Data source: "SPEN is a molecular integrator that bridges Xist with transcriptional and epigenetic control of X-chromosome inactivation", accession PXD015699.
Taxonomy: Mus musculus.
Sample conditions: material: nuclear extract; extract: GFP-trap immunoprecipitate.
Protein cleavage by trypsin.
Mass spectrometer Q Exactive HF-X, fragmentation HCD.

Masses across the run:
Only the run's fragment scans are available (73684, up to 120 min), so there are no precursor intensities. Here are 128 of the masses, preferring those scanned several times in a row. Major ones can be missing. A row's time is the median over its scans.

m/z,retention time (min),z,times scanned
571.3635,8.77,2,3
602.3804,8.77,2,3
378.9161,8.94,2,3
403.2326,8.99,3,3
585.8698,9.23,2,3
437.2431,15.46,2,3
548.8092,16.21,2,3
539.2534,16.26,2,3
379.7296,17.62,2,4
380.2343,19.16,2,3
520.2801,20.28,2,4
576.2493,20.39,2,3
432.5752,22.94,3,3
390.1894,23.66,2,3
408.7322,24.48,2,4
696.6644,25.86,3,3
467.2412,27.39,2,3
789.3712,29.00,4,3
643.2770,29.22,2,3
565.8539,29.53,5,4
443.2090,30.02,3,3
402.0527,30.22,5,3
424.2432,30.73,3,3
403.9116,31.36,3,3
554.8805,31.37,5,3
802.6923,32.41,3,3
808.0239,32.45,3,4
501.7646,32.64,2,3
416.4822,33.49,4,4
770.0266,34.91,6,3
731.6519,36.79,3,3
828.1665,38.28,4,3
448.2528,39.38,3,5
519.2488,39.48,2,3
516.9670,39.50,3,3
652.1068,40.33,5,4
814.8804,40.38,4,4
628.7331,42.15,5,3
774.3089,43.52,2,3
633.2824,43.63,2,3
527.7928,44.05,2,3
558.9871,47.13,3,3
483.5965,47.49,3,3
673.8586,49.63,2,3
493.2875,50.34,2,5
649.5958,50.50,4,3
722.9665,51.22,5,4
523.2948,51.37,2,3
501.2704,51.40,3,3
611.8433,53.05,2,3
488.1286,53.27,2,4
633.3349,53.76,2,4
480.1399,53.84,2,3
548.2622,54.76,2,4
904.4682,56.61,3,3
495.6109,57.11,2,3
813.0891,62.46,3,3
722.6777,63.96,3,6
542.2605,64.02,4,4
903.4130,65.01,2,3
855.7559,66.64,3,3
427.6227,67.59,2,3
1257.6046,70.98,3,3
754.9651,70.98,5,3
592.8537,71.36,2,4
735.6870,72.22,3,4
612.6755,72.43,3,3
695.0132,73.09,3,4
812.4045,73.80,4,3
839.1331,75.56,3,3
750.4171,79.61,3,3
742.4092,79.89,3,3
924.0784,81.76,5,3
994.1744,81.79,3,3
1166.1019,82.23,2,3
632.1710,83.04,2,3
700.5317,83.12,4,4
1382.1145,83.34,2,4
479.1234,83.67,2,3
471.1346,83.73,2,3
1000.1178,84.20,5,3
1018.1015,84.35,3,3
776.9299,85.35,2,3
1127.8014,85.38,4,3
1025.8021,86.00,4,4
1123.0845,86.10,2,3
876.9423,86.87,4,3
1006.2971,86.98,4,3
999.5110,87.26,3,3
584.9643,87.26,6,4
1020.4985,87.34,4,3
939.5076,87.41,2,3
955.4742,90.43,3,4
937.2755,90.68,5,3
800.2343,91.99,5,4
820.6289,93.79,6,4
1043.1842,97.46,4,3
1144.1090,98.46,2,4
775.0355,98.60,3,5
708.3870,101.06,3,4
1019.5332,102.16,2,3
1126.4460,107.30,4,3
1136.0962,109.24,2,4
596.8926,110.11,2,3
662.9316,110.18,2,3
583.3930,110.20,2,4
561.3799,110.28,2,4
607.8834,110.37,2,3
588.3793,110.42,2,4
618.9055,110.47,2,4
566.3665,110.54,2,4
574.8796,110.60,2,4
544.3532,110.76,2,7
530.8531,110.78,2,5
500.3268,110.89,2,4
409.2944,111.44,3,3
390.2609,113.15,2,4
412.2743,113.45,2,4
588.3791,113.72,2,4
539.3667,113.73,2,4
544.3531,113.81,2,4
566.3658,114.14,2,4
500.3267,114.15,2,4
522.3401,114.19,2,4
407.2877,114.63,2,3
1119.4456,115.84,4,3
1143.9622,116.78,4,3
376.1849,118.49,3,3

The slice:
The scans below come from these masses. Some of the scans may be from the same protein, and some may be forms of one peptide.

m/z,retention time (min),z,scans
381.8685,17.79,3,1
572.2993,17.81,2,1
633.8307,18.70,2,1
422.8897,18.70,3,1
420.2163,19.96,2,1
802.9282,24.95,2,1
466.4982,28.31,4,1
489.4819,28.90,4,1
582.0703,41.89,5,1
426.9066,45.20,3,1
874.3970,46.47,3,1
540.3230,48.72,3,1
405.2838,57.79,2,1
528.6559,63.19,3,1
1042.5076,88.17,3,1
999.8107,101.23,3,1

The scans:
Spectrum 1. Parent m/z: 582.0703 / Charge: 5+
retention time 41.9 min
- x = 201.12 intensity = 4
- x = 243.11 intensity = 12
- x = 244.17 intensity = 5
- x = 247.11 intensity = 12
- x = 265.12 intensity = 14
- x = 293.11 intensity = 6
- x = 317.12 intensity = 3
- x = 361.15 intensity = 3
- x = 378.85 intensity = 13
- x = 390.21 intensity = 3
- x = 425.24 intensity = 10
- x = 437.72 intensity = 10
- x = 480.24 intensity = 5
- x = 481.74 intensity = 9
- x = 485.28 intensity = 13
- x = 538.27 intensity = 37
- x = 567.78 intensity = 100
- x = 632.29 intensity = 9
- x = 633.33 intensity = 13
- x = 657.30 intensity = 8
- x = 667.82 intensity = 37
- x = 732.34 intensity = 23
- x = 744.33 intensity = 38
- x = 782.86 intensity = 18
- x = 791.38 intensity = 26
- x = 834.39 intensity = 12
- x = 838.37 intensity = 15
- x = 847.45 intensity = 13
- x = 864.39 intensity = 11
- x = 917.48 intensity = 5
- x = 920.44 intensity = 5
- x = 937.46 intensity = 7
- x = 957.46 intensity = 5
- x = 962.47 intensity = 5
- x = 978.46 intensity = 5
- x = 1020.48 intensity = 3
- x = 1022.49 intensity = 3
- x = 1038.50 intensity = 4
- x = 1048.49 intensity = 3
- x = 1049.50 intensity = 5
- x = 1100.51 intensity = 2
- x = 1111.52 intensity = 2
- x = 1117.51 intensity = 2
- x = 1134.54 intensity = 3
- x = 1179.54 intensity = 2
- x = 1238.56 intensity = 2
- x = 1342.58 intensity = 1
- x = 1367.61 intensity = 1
Call: GGQYENFRVQYTEAEPYHNYRER 90%
Protein: Zinc finger CCCH domain-containing protein 18 (Zc3h18, Q0P678)
Ions assigned: 243.11: b3+, 247.11: int. YT-H2O, 265.12: int. YT, 293.11: int. YE, 378.85: y8+++, 437.72: y6++, 567.78: y8++, 632.29: y9++, 667.82: y10++, 732.34: y11++, 782.86: y12++, 791.38: y18+++, 834.39: y19+++, 864.39: y13++, 1117.51: y8-NH3+, 1134.54: y8+, 1179.54: b10+

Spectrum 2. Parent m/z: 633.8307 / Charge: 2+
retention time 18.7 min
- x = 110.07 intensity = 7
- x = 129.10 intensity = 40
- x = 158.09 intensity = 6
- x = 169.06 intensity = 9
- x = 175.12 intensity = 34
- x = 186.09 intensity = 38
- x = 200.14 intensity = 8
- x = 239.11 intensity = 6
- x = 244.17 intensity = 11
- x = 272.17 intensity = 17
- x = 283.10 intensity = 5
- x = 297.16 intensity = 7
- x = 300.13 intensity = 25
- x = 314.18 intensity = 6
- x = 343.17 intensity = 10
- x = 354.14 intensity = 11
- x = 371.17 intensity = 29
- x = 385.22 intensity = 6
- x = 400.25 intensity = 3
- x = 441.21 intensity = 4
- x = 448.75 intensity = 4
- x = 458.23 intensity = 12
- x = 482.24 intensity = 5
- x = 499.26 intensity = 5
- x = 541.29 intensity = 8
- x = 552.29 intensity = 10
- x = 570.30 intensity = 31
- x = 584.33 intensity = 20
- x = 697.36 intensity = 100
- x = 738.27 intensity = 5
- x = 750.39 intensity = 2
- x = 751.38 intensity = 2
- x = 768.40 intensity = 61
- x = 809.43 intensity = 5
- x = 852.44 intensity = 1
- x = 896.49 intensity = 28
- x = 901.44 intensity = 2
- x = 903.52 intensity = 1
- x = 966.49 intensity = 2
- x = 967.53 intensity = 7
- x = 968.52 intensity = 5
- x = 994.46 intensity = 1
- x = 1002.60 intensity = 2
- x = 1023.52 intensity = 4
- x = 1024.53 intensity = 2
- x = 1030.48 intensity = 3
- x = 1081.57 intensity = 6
Call: GQNAKAPAAPADR 99%
Protein: Zinc finger CCCH domain-containing protein 18 (Zc3h18, Q0P678)
Ions assigned: 158.09: a2+, 169.06: b2-NH3+, 175.12: y1+, 186.09: b2+, 200.14: int. AK, 283.10: b3-NH3+, 300.13: b3+, 314.18: int. NAK, 343.17: y3-H2O+, 354.14: b4-NH3+, 371.17: b4+, 385.22: int. NAKA, 441.21: y4-NH3+, 448.75: y9++, 458.23: y4+, 482.24: b5-NH3+, 499.26: b5+, 541.29: y11++, 552.29: b6-H2O+, 570.30: b6+, 697.36: y7+, 750.39: y8-H2O+, 751.38: y8-NH3+, 768.40: y8+, 809.43: b9+, 896.49: y9+, 967.53: y10+, 1081.57: y11+

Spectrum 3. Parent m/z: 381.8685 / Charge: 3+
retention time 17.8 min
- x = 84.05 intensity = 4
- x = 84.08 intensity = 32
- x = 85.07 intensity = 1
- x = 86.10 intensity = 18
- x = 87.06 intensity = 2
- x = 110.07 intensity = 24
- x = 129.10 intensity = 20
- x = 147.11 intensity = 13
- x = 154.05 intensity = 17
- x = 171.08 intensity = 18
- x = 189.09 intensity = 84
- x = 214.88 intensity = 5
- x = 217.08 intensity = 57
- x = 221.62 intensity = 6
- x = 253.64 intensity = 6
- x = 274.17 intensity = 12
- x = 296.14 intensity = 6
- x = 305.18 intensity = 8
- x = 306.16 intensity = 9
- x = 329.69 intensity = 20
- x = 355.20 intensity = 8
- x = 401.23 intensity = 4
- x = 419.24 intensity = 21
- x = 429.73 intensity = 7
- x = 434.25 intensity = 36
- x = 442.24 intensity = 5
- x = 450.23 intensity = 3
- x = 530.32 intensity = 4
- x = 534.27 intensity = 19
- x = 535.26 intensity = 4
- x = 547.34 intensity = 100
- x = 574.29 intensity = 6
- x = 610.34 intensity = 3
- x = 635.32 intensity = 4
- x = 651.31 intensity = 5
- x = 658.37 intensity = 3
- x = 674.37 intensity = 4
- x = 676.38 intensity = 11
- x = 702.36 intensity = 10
Call: TREFPAHSAK 90%
Protein: THO complex subunit 3 (Thoc3, Q8VE80)
Ions assigned: 84.05: Imm-E-H2O, 84.08: Imm-K-NH3, 110.07: Imm-H, 129.10: y1-H2O+, 147.11: y1+, 221.62: y4++, 305.18: y3+, 442.24: y4+, 534.27: b4+, 610.34: y6+, 674.37: a6+, 702.36: b6+

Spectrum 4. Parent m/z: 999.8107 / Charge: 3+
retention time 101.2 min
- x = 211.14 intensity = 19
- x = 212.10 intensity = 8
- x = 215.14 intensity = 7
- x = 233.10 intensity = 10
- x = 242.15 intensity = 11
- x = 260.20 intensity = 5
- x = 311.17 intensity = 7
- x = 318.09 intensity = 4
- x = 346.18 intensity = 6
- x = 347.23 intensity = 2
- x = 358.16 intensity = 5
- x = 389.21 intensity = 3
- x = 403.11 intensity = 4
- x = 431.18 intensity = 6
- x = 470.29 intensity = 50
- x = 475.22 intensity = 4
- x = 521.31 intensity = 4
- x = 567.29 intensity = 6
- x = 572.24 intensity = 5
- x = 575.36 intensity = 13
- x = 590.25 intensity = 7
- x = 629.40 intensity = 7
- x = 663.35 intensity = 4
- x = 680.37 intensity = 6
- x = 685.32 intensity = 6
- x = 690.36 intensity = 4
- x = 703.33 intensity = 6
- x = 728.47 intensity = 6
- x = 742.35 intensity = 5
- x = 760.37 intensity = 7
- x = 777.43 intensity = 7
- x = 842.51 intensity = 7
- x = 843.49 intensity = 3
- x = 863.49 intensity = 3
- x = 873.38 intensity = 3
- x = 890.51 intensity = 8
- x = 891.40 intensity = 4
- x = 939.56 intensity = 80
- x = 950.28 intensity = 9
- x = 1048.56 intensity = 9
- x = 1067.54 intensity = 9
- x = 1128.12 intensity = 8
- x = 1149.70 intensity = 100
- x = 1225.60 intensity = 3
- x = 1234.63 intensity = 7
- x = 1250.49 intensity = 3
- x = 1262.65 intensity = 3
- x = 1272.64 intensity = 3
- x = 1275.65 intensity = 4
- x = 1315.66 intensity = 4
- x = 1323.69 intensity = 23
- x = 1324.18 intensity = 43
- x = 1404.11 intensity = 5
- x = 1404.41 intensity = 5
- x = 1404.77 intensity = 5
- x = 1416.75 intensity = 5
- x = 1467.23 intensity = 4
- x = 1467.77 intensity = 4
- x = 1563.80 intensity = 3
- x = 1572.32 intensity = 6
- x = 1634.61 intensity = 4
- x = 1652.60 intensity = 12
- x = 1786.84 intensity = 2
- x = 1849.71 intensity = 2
Call: TMLEDLGMDDEGDDDPVPLPNVNAAILK 99%
Protein: S-phase kinase-associated protein 1 (Skp1, Q9WTX5)
Ions assigned: 211.14: int. PL, 212.10: int. PN, 233.10: b2+, 260.20: y2+, 311.17: int. PNV, 346.18: b3+, 358.16: int. LED, 403.11: int. GDDD, 470.29: y9++, 475.22: b4+, 521.31: int. PLPNV, 567.29: int. PNVNAA, 572.24: b5-H2O+, 575.36: y11++, 590.25: b5+, 629.40: y6+, 685.32: b6-H2O+, 703.33: b6+, 728.47: y7+, 742.35: b7-H2O+, 842.51: y8+, 891.40: b8+, 939.56: y9+, 1149.70: y11+, 1250.49: b11+, 1652.60: b15+

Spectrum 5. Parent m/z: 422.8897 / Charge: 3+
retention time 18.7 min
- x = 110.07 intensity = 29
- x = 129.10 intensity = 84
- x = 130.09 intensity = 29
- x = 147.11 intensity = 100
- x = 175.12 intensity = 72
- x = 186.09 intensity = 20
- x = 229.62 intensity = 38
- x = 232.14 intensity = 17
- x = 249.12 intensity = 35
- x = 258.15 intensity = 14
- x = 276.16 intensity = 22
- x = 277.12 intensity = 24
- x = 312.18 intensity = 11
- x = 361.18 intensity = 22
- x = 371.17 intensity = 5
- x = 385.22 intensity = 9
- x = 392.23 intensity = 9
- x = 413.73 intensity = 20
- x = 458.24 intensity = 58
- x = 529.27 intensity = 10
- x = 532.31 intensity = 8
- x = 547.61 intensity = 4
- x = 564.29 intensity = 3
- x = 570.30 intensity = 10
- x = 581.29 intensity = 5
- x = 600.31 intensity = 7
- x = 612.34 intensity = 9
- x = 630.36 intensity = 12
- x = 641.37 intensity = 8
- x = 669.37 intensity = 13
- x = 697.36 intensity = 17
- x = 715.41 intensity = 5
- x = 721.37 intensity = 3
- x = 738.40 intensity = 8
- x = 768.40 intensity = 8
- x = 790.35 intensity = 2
The same neutral mass as scan 2, in a different charge state and at about the same time. Shared peaks include scan 2's b2+, b4+, b6+, y1+, y4+, y7+ and y8+.
Call: GQNAKAPAAPADR 99%
Protein: Zinc finger CCCH domain-containing protein 18 (Zc3h18, Q0P678)
Ions assigned: 175.12: y1+, 186.09: b2+, 229.62: y4++, 361.18: y3+, 371.17: b4+, 385.22: int. NAKA, 458.24: y4+, 529.27: y5+, 570.30: b6+, 600.31: y6+, 697.36: y7+, 721.37: b8-NH3+, 768.40: y8+

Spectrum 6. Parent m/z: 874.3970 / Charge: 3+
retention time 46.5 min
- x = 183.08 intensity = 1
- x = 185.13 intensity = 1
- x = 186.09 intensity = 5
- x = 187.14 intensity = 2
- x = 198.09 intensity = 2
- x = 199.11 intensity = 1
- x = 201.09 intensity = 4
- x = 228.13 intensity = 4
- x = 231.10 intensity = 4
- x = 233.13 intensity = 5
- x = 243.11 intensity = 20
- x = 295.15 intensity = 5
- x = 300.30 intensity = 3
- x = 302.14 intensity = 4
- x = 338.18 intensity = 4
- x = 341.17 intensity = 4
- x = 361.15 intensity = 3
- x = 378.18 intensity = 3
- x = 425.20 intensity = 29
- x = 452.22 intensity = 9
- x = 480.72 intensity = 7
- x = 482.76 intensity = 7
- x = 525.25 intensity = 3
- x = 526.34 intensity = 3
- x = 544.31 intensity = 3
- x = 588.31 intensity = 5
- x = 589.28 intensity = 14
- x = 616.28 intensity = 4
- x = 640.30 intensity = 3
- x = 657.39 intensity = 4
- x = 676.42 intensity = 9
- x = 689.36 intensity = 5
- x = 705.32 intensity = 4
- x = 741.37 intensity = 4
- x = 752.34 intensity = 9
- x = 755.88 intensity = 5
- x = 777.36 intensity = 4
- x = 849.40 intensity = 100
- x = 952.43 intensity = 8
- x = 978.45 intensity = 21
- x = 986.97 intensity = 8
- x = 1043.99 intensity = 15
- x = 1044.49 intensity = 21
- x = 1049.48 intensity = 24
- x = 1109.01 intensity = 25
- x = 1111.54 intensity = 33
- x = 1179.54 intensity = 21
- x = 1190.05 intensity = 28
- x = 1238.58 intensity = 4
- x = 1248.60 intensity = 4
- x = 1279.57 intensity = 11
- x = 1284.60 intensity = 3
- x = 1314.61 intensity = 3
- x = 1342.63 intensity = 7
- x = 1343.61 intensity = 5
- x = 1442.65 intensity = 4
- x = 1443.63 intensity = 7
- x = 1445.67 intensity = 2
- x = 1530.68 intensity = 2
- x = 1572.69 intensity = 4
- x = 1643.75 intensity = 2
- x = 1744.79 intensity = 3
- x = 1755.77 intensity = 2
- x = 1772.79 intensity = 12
Relative to scan 1, the neutral mass is about 285.15 Da lighter. The peaks in common include that scan's b3+ and b10+. Shifted by that mass, divided by the ion's charge: that scan's y6++ to 295.15 (y4++ here), y8+ to 849.40 (y6+ here), y8++ to 425.20 (y6++ here), y10++ to 525.25 (y8++ here), y12++ to 640.30 (y10++ here).
Call: GGQYENFRVQYTEAEPYHNYR 99%
Protein: Zinc finger CCCH domain-containing protein 18 (Zc3h18, Q0P678)
Ions assigned: 183.08: int. EA-H2O, 186.09: int. GQ, 201.09: int. EA, 228.13: int. VQ, 231.10: int. TE, 243.11: b3+, 295.15: y4++, 302.14: int. TEA, 338.18: y2+, 425.20: y6++, 452.22: y3+, 480.72: y7-H2O++, 525.25: y8++, 589.28: y4+, 640.30: y10++, 752.34: y5+, 849.40: y6+, 952.43: b8+, 978.45: y7+, 986.97: y15++, 1043.99: y16++, 1044.49: y16++ M+1, 1049.48: y8+, 1179.54: b10+, 1190.05: y18++, 1279.57: y10+, 1342.63: b11+, 1442.65: y11+, 1572.69: b13+, 1643.75: b14+, 1744.79: a15+, 1755.77: b15-NH3+, 1772.79: b15+

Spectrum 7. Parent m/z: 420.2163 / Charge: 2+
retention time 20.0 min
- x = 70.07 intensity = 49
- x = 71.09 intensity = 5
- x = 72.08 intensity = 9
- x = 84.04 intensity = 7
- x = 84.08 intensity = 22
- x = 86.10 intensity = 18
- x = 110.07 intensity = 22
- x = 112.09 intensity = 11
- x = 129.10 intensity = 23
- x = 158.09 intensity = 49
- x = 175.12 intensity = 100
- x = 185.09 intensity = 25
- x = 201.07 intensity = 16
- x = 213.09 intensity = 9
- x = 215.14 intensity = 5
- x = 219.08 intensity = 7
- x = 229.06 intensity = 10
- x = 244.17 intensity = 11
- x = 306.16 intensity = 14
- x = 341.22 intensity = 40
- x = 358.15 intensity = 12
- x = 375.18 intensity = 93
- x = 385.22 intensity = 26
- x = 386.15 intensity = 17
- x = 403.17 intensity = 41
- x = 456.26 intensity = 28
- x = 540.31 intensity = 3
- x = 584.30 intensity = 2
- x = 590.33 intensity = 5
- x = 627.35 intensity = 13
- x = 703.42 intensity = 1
Call: DPSAQPPK 98%
Protein: Zinc finger CCCH domain-containing protein 18 (Zc3h18, Q0P678)
Ions assigned: 70.07: Imm-P, 84.04: Imm-Q-NH3, 84.08: Imm-K-NH3, 129.10: y1-H2O+, 185.09: a2+, 213.09: b2+, 244.17: y2+, 341.22: y3+, 540.31: y5+, 627.35: y6+

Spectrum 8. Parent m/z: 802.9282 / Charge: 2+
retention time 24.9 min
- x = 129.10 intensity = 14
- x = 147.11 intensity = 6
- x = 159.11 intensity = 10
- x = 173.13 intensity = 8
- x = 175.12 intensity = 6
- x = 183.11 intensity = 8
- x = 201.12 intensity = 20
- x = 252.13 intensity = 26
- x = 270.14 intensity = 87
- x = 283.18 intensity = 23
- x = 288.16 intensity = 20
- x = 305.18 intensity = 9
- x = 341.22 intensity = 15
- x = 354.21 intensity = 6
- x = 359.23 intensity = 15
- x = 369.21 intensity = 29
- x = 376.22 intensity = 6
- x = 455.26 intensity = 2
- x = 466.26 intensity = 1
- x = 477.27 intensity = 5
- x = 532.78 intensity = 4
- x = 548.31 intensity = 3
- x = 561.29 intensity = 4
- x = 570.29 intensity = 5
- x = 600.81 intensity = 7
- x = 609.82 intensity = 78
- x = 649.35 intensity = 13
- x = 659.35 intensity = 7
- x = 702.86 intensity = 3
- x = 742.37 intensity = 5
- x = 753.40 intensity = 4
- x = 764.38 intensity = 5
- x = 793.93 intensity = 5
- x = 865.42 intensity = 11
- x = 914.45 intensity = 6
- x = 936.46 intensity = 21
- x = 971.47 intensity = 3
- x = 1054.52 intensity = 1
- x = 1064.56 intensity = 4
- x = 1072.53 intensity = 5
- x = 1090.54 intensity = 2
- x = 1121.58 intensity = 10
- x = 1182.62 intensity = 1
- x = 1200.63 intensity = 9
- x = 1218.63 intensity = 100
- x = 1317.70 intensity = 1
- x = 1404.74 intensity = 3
Call: VTSVPGKATDTATAGTK 99%
Protein: Zinc finger CCCH domain-containing protein 18 (Zc3h18, Q0P678)
Ions assigned: 129.10: y1-H2O+, 147.11: y1+, 173.13: a2+, 183.11: b2-H2O+, 201.12: b2+, 270.14: b3-H2O+, 283.18: int. PGK, 288.16: b3+, 305.18: y3+, 354.21: int. PGKA, 369.21: b4-H2O+, 376.22: y4+, 455.26: int. PGKAT, 466.26: b5-H2O+, 477.27: y5+, 532.78: y11++, 548.31: y6+, 561.29: y12++, 570.29: int. PGKATD, 600.81: y13-H2O++, 609.82: y13++, 649.35: y7+, 659.35: y14++, 702.86: y15++, 753.40: y16++, 764.38: y8+, 865.42: y9+, 936.46: y10+, 1064.56: y11+, 1121.58: y12+, 1200.63: y13-H2O+, 1218.63: y13+, 1317.70: y14+, 1404.74: y15+

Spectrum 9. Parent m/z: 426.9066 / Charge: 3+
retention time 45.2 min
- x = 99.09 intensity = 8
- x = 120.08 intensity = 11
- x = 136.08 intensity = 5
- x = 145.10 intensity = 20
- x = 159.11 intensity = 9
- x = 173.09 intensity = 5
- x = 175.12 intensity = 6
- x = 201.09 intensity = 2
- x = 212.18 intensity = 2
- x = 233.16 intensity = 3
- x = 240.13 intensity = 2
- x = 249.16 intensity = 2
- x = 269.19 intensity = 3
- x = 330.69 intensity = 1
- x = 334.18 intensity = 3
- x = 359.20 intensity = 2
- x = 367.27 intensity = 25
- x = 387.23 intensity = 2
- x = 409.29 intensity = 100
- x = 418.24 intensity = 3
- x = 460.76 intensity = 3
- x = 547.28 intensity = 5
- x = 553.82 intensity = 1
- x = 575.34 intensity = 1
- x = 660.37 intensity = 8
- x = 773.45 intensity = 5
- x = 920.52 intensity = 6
Call: TASVFLLEKDR 99%
Protein: THO complex subunit 3 (Thoc3, Q8VE80)
Ions assigned: 120.08: Imm-F, 145.10: a2+, 173.09: b2+, 175.12: y1+, 330.69: y5++, 334.18: int. SVF, 387.23: y6++, 418.24: y3+, 460.76: y7++, 547.28: y4+, 553.82: y9++, 660.37: y5+, 773.45: y6+, 920.52: y7+

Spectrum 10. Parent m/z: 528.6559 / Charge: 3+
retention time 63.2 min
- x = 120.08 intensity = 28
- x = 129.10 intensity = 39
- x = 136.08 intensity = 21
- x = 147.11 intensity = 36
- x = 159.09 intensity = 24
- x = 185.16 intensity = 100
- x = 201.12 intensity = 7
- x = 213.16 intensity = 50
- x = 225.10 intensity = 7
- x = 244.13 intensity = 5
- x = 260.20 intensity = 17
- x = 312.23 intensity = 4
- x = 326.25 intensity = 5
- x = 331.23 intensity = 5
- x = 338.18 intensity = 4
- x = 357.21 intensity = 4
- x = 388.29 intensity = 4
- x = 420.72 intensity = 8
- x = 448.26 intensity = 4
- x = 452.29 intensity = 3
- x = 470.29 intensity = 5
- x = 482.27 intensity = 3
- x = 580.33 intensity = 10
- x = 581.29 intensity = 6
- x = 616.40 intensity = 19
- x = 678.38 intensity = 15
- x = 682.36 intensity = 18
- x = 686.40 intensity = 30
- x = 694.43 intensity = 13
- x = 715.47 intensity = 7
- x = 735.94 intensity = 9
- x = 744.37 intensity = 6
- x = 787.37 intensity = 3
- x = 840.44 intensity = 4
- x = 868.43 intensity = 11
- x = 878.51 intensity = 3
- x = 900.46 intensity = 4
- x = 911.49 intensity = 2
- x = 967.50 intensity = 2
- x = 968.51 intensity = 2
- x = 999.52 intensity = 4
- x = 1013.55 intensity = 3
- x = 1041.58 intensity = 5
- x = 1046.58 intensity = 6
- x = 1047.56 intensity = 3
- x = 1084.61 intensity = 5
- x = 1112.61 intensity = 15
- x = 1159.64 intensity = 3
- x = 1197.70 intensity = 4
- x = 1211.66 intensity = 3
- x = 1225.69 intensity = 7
Call: IVLVLPRDPSYAIK 99%
Protein: N-acetyltransferase ESCO2 (Esco2, Q8CIB9)
Ions assigned: 129.10: y1-H2O+, 136.08: Imm-Y, 147.11: y1+, 185.16: a2+, 213.16: b2+, 260.20: y2+, 312.23: int. VLV, 326.25: b3+, 331.23: y3+, 482.27: int. LPRD, 580.33: y10++, 678.38: y6+, 686.40: y12++, 735.94: y13++, 1159.64: y10+

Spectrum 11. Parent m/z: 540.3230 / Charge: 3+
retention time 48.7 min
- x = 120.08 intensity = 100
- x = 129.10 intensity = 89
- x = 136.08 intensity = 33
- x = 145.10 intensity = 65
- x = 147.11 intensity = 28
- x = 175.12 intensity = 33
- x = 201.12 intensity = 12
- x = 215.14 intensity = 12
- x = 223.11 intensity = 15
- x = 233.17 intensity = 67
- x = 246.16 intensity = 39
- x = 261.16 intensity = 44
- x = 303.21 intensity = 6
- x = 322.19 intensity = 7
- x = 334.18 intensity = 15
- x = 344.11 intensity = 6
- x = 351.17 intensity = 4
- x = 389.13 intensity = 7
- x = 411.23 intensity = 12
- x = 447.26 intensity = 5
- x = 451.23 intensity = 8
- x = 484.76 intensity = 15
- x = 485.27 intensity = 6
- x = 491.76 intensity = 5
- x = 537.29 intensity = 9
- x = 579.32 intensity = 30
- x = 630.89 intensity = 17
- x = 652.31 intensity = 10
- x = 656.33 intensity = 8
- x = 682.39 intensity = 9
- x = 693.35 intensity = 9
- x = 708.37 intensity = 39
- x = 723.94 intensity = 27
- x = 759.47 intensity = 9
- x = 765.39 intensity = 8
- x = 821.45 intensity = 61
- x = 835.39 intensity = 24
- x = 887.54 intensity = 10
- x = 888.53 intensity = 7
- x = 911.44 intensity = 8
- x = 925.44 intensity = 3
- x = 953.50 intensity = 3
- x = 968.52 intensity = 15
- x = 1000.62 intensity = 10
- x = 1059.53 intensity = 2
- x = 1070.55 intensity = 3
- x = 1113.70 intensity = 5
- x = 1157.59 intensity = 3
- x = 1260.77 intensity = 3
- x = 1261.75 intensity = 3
Against scan 9, the neutral mass is about 340.25 Da heavier. Shifted by that mass, divided by the ion's charge: scan 9's y4+ to 887.54 (y7+ here), y5+ to 1000.62 (y8+ here), y6+ to 1113.70 (y9+ here), y7+ to 1260.77 (y10+ here), y7++ to 630.89 (y10++ here).
Call: TASVFLLEKDRLVK 99%
Protein: THO complex subunit 3 (Thoc3, Q8VE80)
Ions assigned: 120.08: Imm-F, 129.10: y1-H2O+, 145.10: a2+, 147.11: y1+, 334.18: int. SVF, 447.26: int. SVFL, 630.89: y10++, 723.94: y12++, 887.54: y7+, 1000.62: y8+, 1113.70: y9+, 1260.77: y10+
Probably co-isolated: LFLEFERK, 2+, precursor 541.31. Ions: 261.16: b2+, 303.21: y2+, 579.32: y4+, 708.37: y5+, 821.45: y6+, 968.52: y7+

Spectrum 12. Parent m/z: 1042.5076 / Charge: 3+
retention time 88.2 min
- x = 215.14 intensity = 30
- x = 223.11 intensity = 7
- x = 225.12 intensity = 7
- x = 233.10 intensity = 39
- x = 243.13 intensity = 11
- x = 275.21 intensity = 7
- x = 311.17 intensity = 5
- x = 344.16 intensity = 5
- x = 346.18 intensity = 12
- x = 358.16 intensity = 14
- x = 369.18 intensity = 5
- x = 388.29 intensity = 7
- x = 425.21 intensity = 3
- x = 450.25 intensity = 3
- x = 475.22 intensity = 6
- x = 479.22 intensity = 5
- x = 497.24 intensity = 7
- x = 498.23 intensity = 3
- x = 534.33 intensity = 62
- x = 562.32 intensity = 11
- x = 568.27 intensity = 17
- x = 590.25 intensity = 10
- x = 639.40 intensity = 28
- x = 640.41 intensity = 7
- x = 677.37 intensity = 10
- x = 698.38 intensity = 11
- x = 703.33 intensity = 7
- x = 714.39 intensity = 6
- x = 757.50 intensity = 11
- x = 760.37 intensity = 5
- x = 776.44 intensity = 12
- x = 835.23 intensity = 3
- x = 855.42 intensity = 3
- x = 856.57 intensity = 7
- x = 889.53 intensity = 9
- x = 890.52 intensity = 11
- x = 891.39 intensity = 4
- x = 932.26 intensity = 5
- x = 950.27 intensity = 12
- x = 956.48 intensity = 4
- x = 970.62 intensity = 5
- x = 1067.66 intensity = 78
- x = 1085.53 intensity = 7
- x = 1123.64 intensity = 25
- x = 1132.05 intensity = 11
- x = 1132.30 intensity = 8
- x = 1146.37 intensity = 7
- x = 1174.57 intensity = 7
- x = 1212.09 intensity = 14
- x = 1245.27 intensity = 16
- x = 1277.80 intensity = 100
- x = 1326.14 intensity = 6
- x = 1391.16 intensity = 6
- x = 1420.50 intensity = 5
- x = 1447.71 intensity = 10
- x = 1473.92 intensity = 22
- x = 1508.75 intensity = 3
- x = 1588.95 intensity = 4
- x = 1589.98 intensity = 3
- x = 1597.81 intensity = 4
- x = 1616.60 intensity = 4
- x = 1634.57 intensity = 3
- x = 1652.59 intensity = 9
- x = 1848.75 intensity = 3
Relative to scan 4, this peptide measures about 128.09 Da heavier. The peaks in common include that scan's b2+, b3+, b4+, b5+, b6+, b8+ and b15+. Shifted by that mass: that scan's y2+ to 388.29 (y3+ here), y6+ to 757.50 (y7+ here), y7+ to 856.57 (y8+ here), y8+ to 970.62 (y9+ here), y9+ to 1067.66 (y10+ here).
Call: TMLEDLGMDDEGDDDPVPLPNVNAAILKK 99%
Protein: S-phase kinase-associated protein 1 (Skp1, Q9WTX5)
Ions assigned: 215.14: int. LE-CO, 225.12: int. LE-H2O, 233.10: b2+, 243.13: int. LE, 275.21: y2+, 311.17: int. PNV, 346.18: b3+, 358.16: int. LED, 388.29: y3+, 425.21: int. PNVN, 475.22: b4+, 534.33: y10++, 590.25: b5+, 639.40: y12++, 703.33: b6+, 757.50: y7+, 760.37: b7+, 856.57: y8+, 891.39: b8+, 970.62: y9+, 1067.66: y10+, 1174.57: y22-H2O++, 1212.09: y23++, 1277.80: y12+, 1326.14: y25++, 1473.92: y14+, 1588.95: y15+, 1634.57: b15-H2O+, 1652.59: b15+

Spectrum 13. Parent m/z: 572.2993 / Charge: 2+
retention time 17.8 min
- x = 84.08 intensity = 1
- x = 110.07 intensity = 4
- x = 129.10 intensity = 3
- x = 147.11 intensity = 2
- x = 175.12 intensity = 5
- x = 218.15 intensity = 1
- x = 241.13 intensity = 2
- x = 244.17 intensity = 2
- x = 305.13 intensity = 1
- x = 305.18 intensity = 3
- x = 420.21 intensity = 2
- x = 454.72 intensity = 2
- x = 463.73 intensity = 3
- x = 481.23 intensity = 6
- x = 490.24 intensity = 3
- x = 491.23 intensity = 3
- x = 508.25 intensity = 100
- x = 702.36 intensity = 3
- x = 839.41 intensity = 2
Same neutral mass as scan 3, at another charge and at about the same time. Shared peaks include scan 3's b6+, y1+ and y3+.
Call: TREFPAHSAK 90%
Protein: THO complex subunit 3 (Thoc3, Q8VE80)
Ions assigned: 84.08: Imm-K-NH3, 110.07: Imm-H, 129.10: y1-H2O+, 147.11: y1+, 218.15: y2+, 241.13: b2-NH3+, 305.18: y3+, 420.21: b7++, 454.72: b8-H2O++, 463.73: b8++, 490.24: b9-H2O++, 702.36: b6+, 839.41: b7+

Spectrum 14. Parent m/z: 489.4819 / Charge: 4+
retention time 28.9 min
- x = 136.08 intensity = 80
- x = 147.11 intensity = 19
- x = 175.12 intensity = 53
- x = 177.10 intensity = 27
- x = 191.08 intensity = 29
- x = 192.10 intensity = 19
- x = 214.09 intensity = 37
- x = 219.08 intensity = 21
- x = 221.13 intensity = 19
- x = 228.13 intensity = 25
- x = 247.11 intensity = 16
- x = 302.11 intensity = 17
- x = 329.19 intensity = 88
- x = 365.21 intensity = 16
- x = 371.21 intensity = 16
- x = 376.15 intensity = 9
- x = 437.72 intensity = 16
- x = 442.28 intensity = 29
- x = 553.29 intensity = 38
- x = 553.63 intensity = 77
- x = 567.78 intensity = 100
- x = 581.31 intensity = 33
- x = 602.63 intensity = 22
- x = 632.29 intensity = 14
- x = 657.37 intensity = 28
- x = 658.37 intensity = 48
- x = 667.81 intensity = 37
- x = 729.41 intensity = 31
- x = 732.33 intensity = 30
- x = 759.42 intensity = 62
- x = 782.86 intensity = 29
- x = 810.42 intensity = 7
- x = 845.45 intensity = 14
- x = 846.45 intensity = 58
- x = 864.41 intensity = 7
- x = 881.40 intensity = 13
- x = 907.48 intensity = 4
Against scan 1, this peptide measures about 951.42 Da lighter. Recurring here: that scan's y6++, y8++, y10++, y11++ and y12++. Moved by the same mass: that scan's b10+ to 228.13 (b2+ here).
Call: VQYTEAEPYHNYRER 99%
Protein: Zinc finger CCCH domain-containing protein 18 (Zc3h18, Q0P678)
Ions assigned: 136.08: Imm-Y, 175.12: y1+, 228.13: b2+, 437.72: y6++, 567.78: y8++, 667.81: y10++, 732.33: y11++, 782.86: y12++

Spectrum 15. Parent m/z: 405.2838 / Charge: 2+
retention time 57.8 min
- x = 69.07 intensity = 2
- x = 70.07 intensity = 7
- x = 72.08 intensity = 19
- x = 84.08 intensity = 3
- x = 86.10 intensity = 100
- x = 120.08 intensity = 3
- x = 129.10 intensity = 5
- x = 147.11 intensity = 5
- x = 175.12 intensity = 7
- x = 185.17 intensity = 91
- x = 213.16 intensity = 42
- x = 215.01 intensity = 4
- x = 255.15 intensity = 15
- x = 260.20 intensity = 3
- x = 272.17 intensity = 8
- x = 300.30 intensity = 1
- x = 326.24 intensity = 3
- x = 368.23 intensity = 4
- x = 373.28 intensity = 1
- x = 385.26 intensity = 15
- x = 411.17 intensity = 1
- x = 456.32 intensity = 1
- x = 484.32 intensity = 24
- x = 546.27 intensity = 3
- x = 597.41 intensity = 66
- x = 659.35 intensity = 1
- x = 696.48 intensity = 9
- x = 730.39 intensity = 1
Against scan 10, the neutral mass is about 774.39 Da lighter. Recurring here: that scan's b2+ and b3+. Shifted by that mass: that scan's y10+ to 385.26 (y3+ here).
Call: IVLVLPR 98%
Protein: N-acetyltransferase ESCO2 (Esco2, Q8CIB9) (or a close relative)
Ions assigned: 70.07: Imm-P, 72.08: Imm-V, 86.10: Imm-L/I, 175.12: y1+, 185.17: a2+, 213.16: b2+, 255.15: y2-NH3+, 272.17: y2+, 326.24: b3+, 368.23: y3-NH3+, 385.26: y3+, 484.32: y4+, 597.41: y5+, 696.48: y6+

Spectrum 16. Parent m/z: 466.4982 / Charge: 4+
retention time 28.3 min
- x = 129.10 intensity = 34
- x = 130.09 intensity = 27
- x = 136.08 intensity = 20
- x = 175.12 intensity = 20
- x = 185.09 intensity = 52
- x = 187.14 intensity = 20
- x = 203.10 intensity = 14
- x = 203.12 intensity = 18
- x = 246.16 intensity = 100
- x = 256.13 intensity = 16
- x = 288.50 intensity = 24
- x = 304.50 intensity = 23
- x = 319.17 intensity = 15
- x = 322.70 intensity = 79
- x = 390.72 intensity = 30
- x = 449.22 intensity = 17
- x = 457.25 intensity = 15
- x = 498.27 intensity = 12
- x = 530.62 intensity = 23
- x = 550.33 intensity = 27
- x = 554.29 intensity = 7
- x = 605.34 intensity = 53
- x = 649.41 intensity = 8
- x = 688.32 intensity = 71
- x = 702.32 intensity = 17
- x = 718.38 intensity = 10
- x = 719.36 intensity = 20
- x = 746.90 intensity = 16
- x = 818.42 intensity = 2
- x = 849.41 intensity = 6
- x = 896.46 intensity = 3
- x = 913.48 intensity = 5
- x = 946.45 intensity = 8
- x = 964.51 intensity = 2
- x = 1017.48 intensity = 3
Call: TTAPGPEPAKPGDLREAR 99%
Protein: Zinc finger CCCH domain-containing protein 18 (Zc3h18, Q0P678)
Ions assigned: 175.12: y1+, 185.09: b2-H2O+, 203.10: b2+, 246.16: y2+, 256.13: b3-H2O+, 322.70: y5++, 457.25: y8++, 498.27: y14+++, 530.62: y15+++, 605.34: y11++, 718.38: y13++, 746.90: y14++, 896.46: y8-NH3+, 913.48: y8+

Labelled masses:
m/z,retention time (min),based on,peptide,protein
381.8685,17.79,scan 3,TREFPAHSAK,Thoc3
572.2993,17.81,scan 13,TREFPAHSAK,Thoc3
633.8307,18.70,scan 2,GQNAKAPAAPADR,Zc3h18
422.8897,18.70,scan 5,GQNAKAPAAPADR,Zc3h18
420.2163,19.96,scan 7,DPSAQPPK,Zc3h18
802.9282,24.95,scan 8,VTSVPGKATDTATAGTK,Zc3h18
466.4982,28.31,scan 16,TTAPGPEPAKPGDLREAR,Zc3h18
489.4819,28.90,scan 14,VQYTEAEPYHNYRER,Zc3h18
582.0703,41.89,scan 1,GGQYENFRVQYTEAEPYHNYRER,Zc3h18
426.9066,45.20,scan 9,TASVFLLEKDR,Thoc3
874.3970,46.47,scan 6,GGQYENFRVQYTEAEPYHNYR,Zc3h18
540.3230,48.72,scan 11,TASVFLLEKDRLVK,Thoc3
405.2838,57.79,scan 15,IVLVLPR,Esco2 (or a close relative)
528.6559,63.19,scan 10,IVLVLPRDPSYAIK,Esco2
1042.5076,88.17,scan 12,TMLEDLGMDDEGDDDPVPLPNVNAAILKK,Skp1
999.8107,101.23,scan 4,TMLEDLGMDDEGDDDPVPLPNVNAAILK,Skp1

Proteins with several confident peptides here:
- Scans 1, 2, 5, 6, 7, 8, 14 and 16: 7 peptides of Zinc finger CCCH domain-containing protein 18 (Zc3h18, Q0P678). These scans cover residues 378-400, 648-665, 769-776, 871-883 and 897-913 of its 948 residues.
- Scans 3, 9, 11 and 13: 3 peptides of THO complex subunit 3 (Thoc3, Q8VE80). These scans cover residues 48-57 and 78-91 of its 351 residues.
- Scans 4 and 12: 2 peptides of S-phase kinase-associated protein 1 (Skp1, Q9WTX5). These scans cover residues 29-57 of its 163 residues.
- Scans 10 and 15: 2 peptides of N-acetyltransferase ESCO2 (Esco2, Q8CIB9). These scans cover residues 434-447 of its 592 residues. 1 of the peptides could also come from a close relative.